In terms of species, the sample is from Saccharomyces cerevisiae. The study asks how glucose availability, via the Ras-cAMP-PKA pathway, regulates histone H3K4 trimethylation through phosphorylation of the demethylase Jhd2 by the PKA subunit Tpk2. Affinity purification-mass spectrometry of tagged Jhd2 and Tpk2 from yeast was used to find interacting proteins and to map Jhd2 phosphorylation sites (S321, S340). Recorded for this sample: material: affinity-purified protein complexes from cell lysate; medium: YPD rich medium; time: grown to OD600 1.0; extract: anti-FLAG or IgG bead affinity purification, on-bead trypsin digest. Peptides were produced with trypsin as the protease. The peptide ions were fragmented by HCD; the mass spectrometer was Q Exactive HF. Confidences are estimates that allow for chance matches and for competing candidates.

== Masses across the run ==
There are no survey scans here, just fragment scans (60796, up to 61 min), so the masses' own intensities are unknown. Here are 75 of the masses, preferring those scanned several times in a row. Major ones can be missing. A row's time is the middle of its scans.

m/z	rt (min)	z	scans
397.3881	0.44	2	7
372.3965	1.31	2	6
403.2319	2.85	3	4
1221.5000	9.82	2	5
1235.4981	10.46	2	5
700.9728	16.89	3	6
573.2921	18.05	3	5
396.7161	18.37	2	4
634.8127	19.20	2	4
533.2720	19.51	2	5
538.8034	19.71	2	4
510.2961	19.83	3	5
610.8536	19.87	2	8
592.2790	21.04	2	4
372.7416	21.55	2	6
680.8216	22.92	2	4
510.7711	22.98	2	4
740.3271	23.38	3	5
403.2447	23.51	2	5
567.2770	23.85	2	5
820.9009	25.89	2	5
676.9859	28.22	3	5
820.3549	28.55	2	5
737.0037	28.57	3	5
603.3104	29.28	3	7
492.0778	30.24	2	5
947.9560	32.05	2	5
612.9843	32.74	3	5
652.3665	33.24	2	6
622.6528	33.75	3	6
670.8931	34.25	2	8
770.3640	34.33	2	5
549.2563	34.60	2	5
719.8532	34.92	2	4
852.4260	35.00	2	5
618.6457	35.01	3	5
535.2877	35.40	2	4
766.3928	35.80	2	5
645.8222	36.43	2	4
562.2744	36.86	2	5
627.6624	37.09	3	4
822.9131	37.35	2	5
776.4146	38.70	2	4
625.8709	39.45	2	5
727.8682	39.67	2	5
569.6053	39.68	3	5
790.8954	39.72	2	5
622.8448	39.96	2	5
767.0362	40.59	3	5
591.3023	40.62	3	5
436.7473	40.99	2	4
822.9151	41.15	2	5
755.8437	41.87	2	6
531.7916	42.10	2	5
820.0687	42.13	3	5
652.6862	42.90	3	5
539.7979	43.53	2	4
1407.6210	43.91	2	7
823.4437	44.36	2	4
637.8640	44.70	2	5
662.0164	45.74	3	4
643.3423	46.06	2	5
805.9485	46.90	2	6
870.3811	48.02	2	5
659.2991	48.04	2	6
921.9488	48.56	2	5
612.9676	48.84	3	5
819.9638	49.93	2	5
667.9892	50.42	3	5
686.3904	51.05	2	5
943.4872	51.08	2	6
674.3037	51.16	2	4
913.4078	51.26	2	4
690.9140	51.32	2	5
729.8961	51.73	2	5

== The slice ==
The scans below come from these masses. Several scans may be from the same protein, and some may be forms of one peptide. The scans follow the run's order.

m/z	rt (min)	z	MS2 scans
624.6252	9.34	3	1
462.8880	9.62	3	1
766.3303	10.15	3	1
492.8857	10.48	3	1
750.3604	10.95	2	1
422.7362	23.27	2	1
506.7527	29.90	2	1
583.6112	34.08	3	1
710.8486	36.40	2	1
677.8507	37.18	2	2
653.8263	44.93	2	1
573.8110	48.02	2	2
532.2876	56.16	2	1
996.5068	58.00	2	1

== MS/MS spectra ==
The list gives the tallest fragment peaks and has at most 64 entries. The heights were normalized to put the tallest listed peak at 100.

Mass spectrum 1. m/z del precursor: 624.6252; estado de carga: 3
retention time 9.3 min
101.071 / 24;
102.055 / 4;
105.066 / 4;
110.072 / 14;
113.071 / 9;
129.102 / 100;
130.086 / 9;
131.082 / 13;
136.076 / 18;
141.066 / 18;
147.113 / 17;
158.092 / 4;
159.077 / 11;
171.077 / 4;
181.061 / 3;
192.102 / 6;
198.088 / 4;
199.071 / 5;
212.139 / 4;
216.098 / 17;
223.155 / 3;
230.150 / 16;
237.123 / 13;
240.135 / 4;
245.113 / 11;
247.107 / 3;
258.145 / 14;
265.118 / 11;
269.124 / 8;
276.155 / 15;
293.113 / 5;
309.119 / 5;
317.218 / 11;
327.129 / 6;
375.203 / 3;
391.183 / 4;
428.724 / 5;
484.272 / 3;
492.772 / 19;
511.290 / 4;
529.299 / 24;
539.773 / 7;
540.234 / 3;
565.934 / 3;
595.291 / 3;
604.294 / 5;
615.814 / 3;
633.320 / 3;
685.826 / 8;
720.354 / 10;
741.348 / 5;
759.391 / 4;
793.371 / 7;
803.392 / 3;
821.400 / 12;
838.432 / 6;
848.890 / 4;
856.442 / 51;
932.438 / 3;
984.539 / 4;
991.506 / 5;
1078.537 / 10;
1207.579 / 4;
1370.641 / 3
Putative peptide: GTQSQYESGLTSNKDEK
How sure: confident
From: Centromere-binding protein 1 (CBF1, P17106)
Identified fragments: Q immonium at 101.071; E immonium at 102.055; y1-H2O at 129.102; y1-NH3 at 130.086; a2 at 131.082; Y immonium at 136.076; b2-H2O at 141.066; y1 at 147.113; b2 at 159.077; y2-H2O at 258.145; b3-H2O at 269.124; y2 at 276.155; y3 at 391.183; y10++ at 539.773; y11-H2O++ at 595.291; y11++ at 604.294; y5 at 633.320; y12++ at 685.826; y6 at 720.354; b14++ at 741.348; y14++ at 793.371; y7-H2O at 803.392; y7 at 821.400; y15-NH3++ at 848.890; y9 at 991.506; y10 at 1078.537; y11 at 1207.579; y12 at 1370.641

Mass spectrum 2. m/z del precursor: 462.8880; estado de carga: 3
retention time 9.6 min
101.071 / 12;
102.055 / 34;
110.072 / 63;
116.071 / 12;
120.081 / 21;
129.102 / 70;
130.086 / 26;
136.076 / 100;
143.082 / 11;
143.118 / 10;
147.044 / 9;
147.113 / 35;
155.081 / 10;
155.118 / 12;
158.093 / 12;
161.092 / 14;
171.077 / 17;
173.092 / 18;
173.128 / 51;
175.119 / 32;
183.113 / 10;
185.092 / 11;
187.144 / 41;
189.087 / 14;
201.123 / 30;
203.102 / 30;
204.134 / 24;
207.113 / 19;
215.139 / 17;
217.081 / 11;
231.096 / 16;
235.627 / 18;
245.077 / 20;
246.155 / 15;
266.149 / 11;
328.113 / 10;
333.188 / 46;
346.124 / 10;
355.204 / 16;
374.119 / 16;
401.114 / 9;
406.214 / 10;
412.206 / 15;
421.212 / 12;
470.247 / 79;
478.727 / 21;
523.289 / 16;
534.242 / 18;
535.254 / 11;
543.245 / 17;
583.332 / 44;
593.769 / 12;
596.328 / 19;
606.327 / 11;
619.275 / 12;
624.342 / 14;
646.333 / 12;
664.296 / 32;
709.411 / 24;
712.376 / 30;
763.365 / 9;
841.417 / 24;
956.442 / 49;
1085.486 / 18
Putative peptide: LSTEDEEIHSAR
How sure: confident
From: Centromere-binding protein 1 (CBF1, P17106)
Identified fragments: E immonium at 102.055; H immonium at 110.072; y1-NH3 at 158.093; ST-CO internal at 161.092; ST-H2O internal at 171.077; a2 at 173.128; y1 at 175.119; b2-H2O at 183.113; ST internal at 189.087; b2 at 201.123; TE-CO internal at 203.102; ED-CO internal at 217.081; TE internal at 231.096; y4++ at 235.627; ED internal at 245.077; y2 at 246.155; TED-H2O internal at 328.113; y3 at 333.188; TED internal at 346.124; EDE internal at 374.119; y7-H2O++ at 412.206; y7++ at 421.212; y4 at 470.247; y8++ at 478.727; y9-H2O++ at 534.242; y9++ at 543.245; y5 at 583.332; y10++ at 593.769; y6 at 712.376; y7 at 841.417; y8 at 956.442; y9 at 1085.486
Looks chimeric with: KEPPATVEEC[+57.0215]VK [z=3] - y1 at 147.113; y3 at 406.214; b5 at 523.289; y4 at 535.254; y5 at 664.296; y6 at 763.365

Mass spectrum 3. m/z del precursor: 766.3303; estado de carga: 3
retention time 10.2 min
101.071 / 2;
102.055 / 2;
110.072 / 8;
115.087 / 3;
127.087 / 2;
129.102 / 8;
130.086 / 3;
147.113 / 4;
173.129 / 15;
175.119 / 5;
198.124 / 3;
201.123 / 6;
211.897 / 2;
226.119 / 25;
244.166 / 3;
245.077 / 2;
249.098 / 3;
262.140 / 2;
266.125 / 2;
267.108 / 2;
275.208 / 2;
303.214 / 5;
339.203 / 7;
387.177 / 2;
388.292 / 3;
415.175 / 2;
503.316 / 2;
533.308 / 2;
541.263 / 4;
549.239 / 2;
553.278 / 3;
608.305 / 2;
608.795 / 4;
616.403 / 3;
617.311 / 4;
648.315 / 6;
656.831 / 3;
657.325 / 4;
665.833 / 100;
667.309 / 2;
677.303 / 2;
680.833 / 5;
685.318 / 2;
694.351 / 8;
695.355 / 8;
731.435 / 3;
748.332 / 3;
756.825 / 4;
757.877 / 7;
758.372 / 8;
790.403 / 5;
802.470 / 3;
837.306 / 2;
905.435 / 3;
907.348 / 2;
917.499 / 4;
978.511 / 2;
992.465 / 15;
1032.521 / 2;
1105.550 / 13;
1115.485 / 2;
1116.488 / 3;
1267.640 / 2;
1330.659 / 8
Putative peptide: GPEHQQDDEDNDDADIDLKK
How sure: probable
From: Centromere-binding protein 1 (CBF1, P17106)
Identified fragments: Q immonium at 101.071; E immonium at 102.055; H immonium at 110.072; a2 at 127.087; y1-H2O at 129.102; y1-NH3 at 130.086; y1 at 147.113; y2 at 275.208; y3 at 388.292; y4 at 503.316; b5 at 549.239; y5 at 616.403; b6 at 677.303; y6 at 731.435; y7 at 802.470; b8 at 907.348; y8 at 917.499; y9 at 1032.521

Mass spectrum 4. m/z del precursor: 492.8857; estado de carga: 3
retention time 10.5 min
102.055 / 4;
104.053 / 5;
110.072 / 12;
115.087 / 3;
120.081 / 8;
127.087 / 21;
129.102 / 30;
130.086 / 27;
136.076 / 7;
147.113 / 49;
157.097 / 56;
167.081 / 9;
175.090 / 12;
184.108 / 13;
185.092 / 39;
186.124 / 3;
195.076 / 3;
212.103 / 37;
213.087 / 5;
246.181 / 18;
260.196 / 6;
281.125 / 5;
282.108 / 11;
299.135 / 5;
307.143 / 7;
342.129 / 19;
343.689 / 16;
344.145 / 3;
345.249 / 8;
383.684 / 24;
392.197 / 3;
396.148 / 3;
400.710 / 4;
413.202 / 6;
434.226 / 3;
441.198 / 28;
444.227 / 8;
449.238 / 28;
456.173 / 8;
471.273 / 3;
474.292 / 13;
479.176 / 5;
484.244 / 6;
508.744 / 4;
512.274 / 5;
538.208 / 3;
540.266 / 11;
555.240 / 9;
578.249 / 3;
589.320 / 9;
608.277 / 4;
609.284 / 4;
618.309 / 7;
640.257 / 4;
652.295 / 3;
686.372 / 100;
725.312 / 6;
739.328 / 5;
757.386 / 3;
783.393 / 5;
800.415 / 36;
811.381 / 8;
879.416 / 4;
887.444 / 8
Putative peptide: AMEEHFNPSTGEK
How sure: likely
From: Cytosolic neutral trehalase (NTH1, P32356), if the peptide is right
Identified fragments: E immonium at 102.055; M immonium at 104.053; H immonium at 110.072; F immonium at 120.081; y1-H2O at 129.102; y1-NH3 at 130.086; y1 at 147.113; a2 at 175.090; y4 at 434.226; y9++ at 508.744; y6 at 618.309; y8 at 879.416

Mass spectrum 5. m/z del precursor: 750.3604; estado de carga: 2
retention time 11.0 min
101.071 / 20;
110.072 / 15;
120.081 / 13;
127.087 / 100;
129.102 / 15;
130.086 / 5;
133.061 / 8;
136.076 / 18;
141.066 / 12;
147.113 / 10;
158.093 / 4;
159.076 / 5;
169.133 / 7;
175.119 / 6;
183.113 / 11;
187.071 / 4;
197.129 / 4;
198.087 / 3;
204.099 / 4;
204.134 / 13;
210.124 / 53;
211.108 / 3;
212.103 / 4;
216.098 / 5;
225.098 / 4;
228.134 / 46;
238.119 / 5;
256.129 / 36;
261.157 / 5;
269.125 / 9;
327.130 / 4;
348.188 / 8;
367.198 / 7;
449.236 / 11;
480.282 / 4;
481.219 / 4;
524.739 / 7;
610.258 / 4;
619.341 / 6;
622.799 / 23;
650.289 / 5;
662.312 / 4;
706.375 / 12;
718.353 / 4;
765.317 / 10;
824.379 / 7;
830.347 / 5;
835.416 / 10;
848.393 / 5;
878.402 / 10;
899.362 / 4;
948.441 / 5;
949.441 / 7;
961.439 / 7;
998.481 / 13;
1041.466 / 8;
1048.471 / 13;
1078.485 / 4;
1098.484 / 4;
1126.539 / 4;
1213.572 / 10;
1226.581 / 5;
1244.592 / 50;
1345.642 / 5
Compared with scan 1, this peptide measures about 372.15 Da lighter. Recurring here: scan 1's b2 and y1. Shifted by that mass: scan 1's y10 to 706.375 (y7 here), y11 to 835.416 (y8 here), y12 to 998.481 (y9 here).
Putative peptide: GTQSQYESGLTSNK
How sure: probable
From: Centromere-binding protein 1 (CBF1, P17106)
Identified fragments: Q immonium at 101.071; y1-H2O at 129.102; y1-NH3 at 130.086; Y immonium at 136.076; b2-H2O at 141.066; y1 at 147.113; b2 at 159.076; y2 at 261.157; b3-H2O at 269.125; y3 at 348.188; y4 at 449.236; y6 at 619.341; y12-H2O++ at 662.312; y7 at 706.375; y8 at 835.416; y9 at 998.481; y10 at 1126.539; y11 at 1213.572

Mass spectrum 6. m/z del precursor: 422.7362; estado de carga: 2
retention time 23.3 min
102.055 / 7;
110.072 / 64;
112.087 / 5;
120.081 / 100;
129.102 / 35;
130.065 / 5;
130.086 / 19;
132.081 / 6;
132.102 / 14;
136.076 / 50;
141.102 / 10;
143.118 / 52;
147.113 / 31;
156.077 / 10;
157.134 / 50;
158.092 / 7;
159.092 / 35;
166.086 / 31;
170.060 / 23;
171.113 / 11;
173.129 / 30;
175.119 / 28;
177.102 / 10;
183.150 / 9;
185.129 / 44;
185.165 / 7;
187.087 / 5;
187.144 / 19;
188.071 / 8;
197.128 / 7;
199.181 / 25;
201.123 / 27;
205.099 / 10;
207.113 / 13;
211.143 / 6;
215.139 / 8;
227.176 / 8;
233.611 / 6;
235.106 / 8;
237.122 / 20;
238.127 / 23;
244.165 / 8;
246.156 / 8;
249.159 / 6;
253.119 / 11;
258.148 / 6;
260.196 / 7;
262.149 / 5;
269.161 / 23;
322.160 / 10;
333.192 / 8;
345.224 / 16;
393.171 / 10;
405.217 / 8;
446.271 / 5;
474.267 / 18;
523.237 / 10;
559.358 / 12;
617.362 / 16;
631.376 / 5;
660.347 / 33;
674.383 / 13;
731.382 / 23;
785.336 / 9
Putative peptide: LAWEGLR
How sure: confident
From: Cytosolic neutral trehalase (NTH1, P32356)
Identified fragments: E immonium at 102.055; R-NH3 immonium at 112.087; a2 at 157.134; y1-NH3 at 158.092; W immonium at 159.092; y1 at 175.119; b2 at 185.129; y5-NH3++ at 322.160; y3 at 345.224; y4 at 474.267; y5 at 660.347; y6 at 731.382

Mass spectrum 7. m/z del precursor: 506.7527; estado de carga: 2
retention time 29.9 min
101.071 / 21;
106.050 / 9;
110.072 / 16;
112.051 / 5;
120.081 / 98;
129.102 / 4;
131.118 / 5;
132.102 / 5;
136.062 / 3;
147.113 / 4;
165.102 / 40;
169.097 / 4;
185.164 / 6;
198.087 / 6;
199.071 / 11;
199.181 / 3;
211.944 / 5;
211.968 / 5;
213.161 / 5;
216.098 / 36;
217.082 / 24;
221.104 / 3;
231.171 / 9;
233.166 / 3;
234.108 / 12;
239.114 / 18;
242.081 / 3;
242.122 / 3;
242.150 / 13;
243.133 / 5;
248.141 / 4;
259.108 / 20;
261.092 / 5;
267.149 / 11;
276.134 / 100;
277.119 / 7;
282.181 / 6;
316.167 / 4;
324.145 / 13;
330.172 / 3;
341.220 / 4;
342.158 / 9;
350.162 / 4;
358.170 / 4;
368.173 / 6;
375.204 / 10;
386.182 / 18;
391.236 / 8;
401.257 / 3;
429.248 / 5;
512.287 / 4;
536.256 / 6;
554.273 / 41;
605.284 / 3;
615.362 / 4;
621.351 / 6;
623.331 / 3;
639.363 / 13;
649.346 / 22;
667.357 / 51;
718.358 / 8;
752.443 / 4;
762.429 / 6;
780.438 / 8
Putative peptide: FFIEDVDK
How sure: probable
From: Cytosolic neutral trehalase (NTH1, P32356)
Identified fragments: F immonium at 120.081; y1-H2O at 129.102; y1 at 147.113; a2 at 267.149; y5 at 605.284; y6 at 718.358

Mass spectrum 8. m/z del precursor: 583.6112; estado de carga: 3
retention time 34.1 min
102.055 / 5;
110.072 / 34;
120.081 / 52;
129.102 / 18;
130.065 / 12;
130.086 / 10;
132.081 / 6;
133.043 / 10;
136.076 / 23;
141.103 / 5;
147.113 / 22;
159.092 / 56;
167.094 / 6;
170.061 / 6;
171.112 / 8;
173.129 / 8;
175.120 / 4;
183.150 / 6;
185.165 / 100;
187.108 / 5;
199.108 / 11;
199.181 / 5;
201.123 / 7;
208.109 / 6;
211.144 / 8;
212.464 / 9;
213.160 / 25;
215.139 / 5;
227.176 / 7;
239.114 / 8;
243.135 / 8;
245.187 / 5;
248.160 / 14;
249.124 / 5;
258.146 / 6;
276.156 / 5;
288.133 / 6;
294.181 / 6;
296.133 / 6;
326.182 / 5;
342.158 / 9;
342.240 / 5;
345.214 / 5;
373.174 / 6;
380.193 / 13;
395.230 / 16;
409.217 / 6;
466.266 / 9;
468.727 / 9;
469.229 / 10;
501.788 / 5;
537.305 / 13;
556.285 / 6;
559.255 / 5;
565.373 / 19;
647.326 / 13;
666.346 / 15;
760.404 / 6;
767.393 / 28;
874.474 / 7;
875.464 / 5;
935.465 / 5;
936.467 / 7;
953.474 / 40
Putative peptide: THGIFTGDC[+57.0215]LEELEK
How sure: probable
From: Ribose-phosphate pyrophosphokinase 1 (PRS1, P32895)
Identified fragments: E immonium at 102.055; H immonium at 110.072; F immonium at 120.081; y1-H2O at 129.102; y1-NH3 at 130.086; C(cam) immonium at 133.043; y1 at 147.113; b2 at 239.114; y2-H2O at 258.146; y2 at 276.156; b3 at 296.133; b4 at 409.217; b5 at 556.285; y5 at 647.326; y6 at 760.404

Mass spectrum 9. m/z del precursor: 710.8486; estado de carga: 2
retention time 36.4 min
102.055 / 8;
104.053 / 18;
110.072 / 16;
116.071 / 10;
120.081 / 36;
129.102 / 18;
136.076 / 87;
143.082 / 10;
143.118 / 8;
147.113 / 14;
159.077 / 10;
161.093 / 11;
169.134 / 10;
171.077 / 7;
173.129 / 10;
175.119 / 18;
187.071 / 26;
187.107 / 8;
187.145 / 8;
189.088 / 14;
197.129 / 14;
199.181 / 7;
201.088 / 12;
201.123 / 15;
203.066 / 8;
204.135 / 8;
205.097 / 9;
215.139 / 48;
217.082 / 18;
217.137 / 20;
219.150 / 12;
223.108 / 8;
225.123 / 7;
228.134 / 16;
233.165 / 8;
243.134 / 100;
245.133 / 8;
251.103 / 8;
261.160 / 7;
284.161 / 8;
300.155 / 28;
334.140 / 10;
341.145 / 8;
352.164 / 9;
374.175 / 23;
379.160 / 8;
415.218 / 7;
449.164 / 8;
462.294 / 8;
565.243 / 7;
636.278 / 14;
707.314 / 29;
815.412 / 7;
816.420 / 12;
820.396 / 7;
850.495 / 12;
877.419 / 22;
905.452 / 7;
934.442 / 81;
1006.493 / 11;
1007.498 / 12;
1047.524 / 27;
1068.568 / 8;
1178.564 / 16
Putative peptide: LEMLGGLAAC[+57.0215]TER
How sure: confident
From: Cytosolic neutral trehalase (NTH1, P32356)
Identified fragments: E immonium at 102.055; M immonium at 104.053; y1 at 175.119; a2 at 215.139; b2-H2O at 225.123; LGG internal at 228.134; b2 at 243.134; b3 at 374.175; y4 at 565.243; y5 at 636.278; y6 at 707.314; y7 at 820.396; y8 at 877.419; y9 at 934.442; y10 at 1047.524; y11 at 1178.564

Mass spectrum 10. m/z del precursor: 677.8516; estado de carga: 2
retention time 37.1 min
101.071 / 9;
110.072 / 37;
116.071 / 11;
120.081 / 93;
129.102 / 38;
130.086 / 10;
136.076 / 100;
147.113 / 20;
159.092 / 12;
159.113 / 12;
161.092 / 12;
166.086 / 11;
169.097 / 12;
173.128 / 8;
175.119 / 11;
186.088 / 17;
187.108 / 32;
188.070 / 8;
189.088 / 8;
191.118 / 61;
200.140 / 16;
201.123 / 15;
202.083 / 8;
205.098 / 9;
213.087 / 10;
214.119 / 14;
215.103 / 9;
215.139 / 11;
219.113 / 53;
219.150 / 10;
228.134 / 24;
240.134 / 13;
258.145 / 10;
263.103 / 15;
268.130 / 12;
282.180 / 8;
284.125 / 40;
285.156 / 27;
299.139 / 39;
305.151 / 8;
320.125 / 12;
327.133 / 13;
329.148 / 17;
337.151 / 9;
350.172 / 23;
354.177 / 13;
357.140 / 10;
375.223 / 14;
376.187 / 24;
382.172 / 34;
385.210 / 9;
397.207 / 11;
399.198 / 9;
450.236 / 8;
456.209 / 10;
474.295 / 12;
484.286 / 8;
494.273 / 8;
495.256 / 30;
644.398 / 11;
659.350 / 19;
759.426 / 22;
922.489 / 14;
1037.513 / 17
Putative peptide: AFVDYN[+0.9840]GIVVEK
How sure: probable
From: Cytosolic neutral trehalase (NTH1, P32356)
Identified fragments: F immonium at 120.081; y1-H2O at 129.102; y1-NH3 at 130.086; Y immonium at 136.076; y1 at 147.113; a2 at 191.118; b2 at 219.113; y2-H2O at 258.145; y3 at 375.223; N[+0.9840]GIV internal at 385.210; y4 at 474.295; y6 at 644.398; y7 at 759.426; y8 at 922.489; y9 at 1037.513

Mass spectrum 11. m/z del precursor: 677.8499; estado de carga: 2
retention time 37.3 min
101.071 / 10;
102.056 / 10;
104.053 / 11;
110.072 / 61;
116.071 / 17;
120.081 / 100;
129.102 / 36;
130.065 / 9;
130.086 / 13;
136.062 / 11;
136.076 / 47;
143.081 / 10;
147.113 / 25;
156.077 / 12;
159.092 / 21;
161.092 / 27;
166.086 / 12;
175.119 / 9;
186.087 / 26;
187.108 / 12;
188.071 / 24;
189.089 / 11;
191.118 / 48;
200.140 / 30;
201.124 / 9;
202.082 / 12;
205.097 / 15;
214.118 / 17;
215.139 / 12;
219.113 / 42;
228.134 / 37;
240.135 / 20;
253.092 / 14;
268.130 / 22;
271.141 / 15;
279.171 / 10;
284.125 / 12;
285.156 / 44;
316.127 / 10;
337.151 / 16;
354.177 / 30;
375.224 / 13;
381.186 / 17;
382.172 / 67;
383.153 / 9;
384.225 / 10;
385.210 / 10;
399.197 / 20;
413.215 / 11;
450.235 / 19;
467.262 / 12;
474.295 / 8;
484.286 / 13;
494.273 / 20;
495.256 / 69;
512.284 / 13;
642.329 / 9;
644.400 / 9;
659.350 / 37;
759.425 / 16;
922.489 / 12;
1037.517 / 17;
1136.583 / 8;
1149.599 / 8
Same precursor as scan 10 and at about the same time. Shared peaks include that scan's b2, y1, y3, y4, y6, y7, y8 and y9.
Putative peptide: AFVDYN[+0.9840]GIVVEK
How sure: confident
From: Cytosolic neutral trehalase (NTH1, P32356)
Identified fragments: E immonium at 102.056; F immonium at 120.081; y1-H2O at 129.102; y1-NH3 at 130.086; Y immonium at 136.076; y1 at 147.113; a2 at 191.118; b2 at 219.113; y3 at 375.224; N[+0.9840]GIV internal at 385.210; y4 at 474.295; y11++ at 642.329; y6 at 644.400; y7 at 759.425; y8 at 922.489; y9 at 1037.517; y10 at 1136.583

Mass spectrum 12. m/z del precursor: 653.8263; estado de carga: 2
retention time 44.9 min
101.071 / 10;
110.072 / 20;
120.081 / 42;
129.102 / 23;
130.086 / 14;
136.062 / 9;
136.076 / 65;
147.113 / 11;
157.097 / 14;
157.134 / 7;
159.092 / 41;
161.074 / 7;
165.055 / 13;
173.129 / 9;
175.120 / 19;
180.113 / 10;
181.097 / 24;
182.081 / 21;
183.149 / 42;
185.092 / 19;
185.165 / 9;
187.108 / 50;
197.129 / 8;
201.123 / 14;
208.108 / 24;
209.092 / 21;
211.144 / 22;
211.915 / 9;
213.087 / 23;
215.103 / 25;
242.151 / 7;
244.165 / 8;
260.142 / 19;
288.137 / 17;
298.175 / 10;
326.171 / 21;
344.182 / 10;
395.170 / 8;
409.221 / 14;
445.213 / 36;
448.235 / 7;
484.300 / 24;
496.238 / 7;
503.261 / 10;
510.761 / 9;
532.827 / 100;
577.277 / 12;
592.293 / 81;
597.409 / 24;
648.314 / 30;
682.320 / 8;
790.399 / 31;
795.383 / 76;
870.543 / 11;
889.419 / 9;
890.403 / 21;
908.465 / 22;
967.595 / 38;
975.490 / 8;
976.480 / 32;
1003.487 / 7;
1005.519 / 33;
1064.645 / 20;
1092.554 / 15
Putative peptide: DVSPIFAEC[+57.0215]IR
How sure: confident
From: Ribose-phosphate pyrophosphokinase 1 (PRS1, P32895)
Identified fragments: F immonium at 120.081; y1 at 175.120; a2 at 187.108; b2 at 215.103; SPI internal at 298.175; y3 at 448.235; y8++ at 503.261; y4 at 577.277; y5 at 648.314; y6 at 795.383; y7 at 908.465; y8 at 1005.519; y9 at 1092.554

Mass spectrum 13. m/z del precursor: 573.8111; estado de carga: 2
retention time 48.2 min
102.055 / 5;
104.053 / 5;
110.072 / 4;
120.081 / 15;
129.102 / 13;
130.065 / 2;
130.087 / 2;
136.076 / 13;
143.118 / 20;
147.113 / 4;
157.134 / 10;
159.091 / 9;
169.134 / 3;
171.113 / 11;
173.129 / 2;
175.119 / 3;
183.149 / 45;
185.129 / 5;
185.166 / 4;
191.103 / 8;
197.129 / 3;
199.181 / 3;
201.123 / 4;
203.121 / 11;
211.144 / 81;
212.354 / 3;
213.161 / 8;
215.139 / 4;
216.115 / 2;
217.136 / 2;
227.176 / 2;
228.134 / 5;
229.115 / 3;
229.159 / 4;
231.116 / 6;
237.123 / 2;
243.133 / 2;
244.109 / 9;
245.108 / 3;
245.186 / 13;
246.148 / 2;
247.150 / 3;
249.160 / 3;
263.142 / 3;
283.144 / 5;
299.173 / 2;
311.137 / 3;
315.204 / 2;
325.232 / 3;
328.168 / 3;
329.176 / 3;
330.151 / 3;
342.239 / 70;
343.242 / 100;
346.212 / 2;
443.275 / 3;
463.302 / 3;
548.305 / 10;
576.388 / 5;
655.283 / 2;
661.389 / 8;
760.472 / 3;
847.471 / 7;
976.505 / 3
Putative peptide: GLEWLSNSLK
How sure: likely
From: ADP-ribosylation factor 1 (ARF1, P11076), if the peptide is right
Identified fragments: E immonium at 102.055; y1-H2O at 129.102; y1-NH3 at 130.087; a2 at 143.118; y1 at 147.113; W immonium at 159.091; b2 at 171.113; y5 at 548.305; y6 at 661.389; y7 at 847.471; y8 at 976.505

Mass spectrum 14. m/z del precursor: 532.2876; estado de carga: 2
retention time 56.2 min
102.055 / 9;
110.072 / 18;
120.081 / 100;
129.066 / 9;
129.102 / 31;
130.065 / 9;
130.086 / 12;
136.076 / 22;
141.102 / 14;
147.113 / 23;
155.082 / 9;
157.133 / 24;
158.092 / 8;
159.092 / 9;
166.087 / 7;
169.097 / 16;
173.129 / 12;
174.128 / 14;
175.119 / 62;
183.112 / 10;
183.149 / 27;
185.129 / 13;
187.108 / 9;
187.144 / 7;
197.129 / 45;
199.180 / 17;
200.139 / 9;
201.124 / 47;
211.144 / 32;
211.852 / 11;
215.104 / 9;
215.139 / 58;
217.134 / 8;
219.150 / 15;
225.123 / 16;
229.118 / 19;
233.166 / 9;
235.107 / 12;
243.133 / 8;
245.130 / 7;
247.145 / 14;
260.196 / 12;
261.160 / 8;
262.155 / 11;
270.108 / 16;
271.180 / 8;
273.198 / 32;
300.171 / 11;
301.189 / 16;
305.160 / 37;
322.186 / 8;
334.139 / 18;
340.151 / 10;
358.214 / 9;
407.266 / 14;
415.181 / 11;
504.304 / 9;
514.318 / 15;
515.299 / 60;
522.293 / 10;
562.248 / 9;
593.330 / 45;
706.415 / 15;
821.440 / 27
Putative peptide: EIDIADFIK
How sure: confident
From: Cytosolic neutral trehalase (NTH1, P32356)
Identified fragments: a1 at 102.055; F immonium at 120.081; y1-H2O at 129.102; y1-NH3 at 130.086; y1 at 147.113; a2 at 215.139; b2-H2O at 225.123; b2 at 243.133; y2 at 260.196; ADF internal at 334.139; b3-H2O at 340.151; y3 at 407.266; DIAD internal at 415.181; y4 at 522.293; y5 at 593.330; y6 at 706.415; y7 at 821.440

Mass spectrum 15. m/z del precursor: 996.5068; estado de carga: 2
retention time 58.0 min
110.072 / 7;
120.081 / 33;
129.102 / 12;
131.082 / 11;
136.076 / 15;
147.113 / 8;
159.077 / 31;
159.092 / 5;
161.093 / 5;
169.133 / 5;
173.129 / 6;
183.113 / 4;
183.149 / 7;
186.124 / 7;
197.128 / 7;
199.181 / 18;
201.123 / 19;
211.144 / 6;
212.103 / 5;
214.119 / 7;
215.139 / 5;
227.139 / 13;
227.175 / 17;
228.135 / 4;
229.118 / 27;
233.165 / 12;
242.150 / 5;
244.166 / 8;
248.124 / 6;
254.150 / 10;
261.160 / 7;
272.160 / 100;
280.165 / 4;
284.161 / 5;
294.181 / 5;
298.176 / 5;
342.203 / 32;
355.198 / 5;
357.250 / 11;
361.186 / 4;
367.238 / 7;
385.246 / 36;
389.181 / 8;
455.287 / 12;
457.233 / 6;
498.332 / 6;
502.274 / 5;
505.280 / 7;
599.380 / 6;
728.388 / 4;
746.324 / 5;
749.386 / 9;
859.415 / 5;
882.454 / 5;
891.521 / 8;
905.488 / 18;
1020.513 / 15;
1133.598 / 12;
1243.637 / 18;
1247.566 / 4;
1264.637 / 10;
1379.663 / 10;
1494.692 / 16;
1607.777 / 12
Putative peptide: SAIILDDMIDRPGSFISAA
How sure: confident
From: Ribose-phosphate pyrophosphokinase 1 (PRS1, P32895)
Identified fragments: F immonium at 120.081; a2 at 131.082; b2 at 159.077; y2 at 161.093; IS-CO internal at 173.129; IS-H2O internal at 183.113; II-CO internal at 199.181; IS internal at 201.123; II internal at 227.175; LD internal at 229.118; FI-CO internal at 233.165; a3 at 244.166; y3 at 248.124; b3-H2O at 254.150; FI internal at 261.160; b3 at 272.160; ILD internal at 342.203; a4 at 357.250; b4-H2O at 367.238; b4 at 385.246; PGSF internal at 389.181; IILD internal at 455.287; ILDD internal at 457.233; b5 at 498.332; b7 at 728.388; y8 at 749.386; y9 at 905.488; y10 at 1020.513; y11 at 1133.598; b11 at 1243.637; y12 at 1264.637; y13 at 1379.663; y14 at 1494.692; y15 at 1607.777

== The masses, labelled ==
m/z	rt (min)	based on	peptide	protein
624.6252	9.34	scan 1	GTQSQYESGLTSNKDEK	CBF1
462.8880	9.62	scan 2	LSTEDEEIHSAR	CBF1
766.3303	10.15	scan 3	GPEHQQDDEDNDDADIDLKK	CBF1
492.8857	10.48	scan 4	AMEEHFNPSTGEK (uncertain)	NTH1, if the peptide is right
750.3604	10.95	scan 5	GTQSQYESGLTSNK	CBF1
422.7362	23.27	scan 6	LAWEGLR	NTH1
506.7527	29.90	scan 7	FFIEDVDK	NTH1
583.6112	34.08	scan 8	THGIFTGDC[+57.0215]LEELEK	PRS1
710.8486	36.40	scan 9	LEMLGGLAAC[+57.0215]TER	NTH1
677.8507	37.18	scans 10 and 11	AFVDYN[+0.9840]GIVVEK	NTH1
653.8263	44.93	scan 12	DVSPIFAEC[+57.0215]IR	PRS1
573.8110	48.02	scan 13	GLEWLSNSLK (uncertain)	ARF1, if the peptide is right
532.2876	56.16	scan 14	EIDIADFIK	NTH1
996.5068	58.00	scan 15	SAIILDDMIDRPGSFISAA	PRS1

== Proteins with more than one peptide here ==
- Scans 1, 2, 3 and 5: 4 peptides of Centromere-binding protein 1 (CBF1, P17106). These scans cover residues 10-21, 66-82 and 178-197 of its 351 residues.
- Scans 6, 7, 9, 10, 11 and 14: 5 peptides of Cytosolic neutral trehalase (NTH1, P32356). These scans cover residues 97-104, 503-511, 598-610, 636-642 and 664-675 of its 751 residues. Scan 4 may belong here too.
- Scans 8, 12 and 15: 3 peptides of Ribose-phosphate pyrophosphokinase 1 (PRS1, P32895). These scans cover residues 320-338, 355-369 and 399-409 of its 427 residues.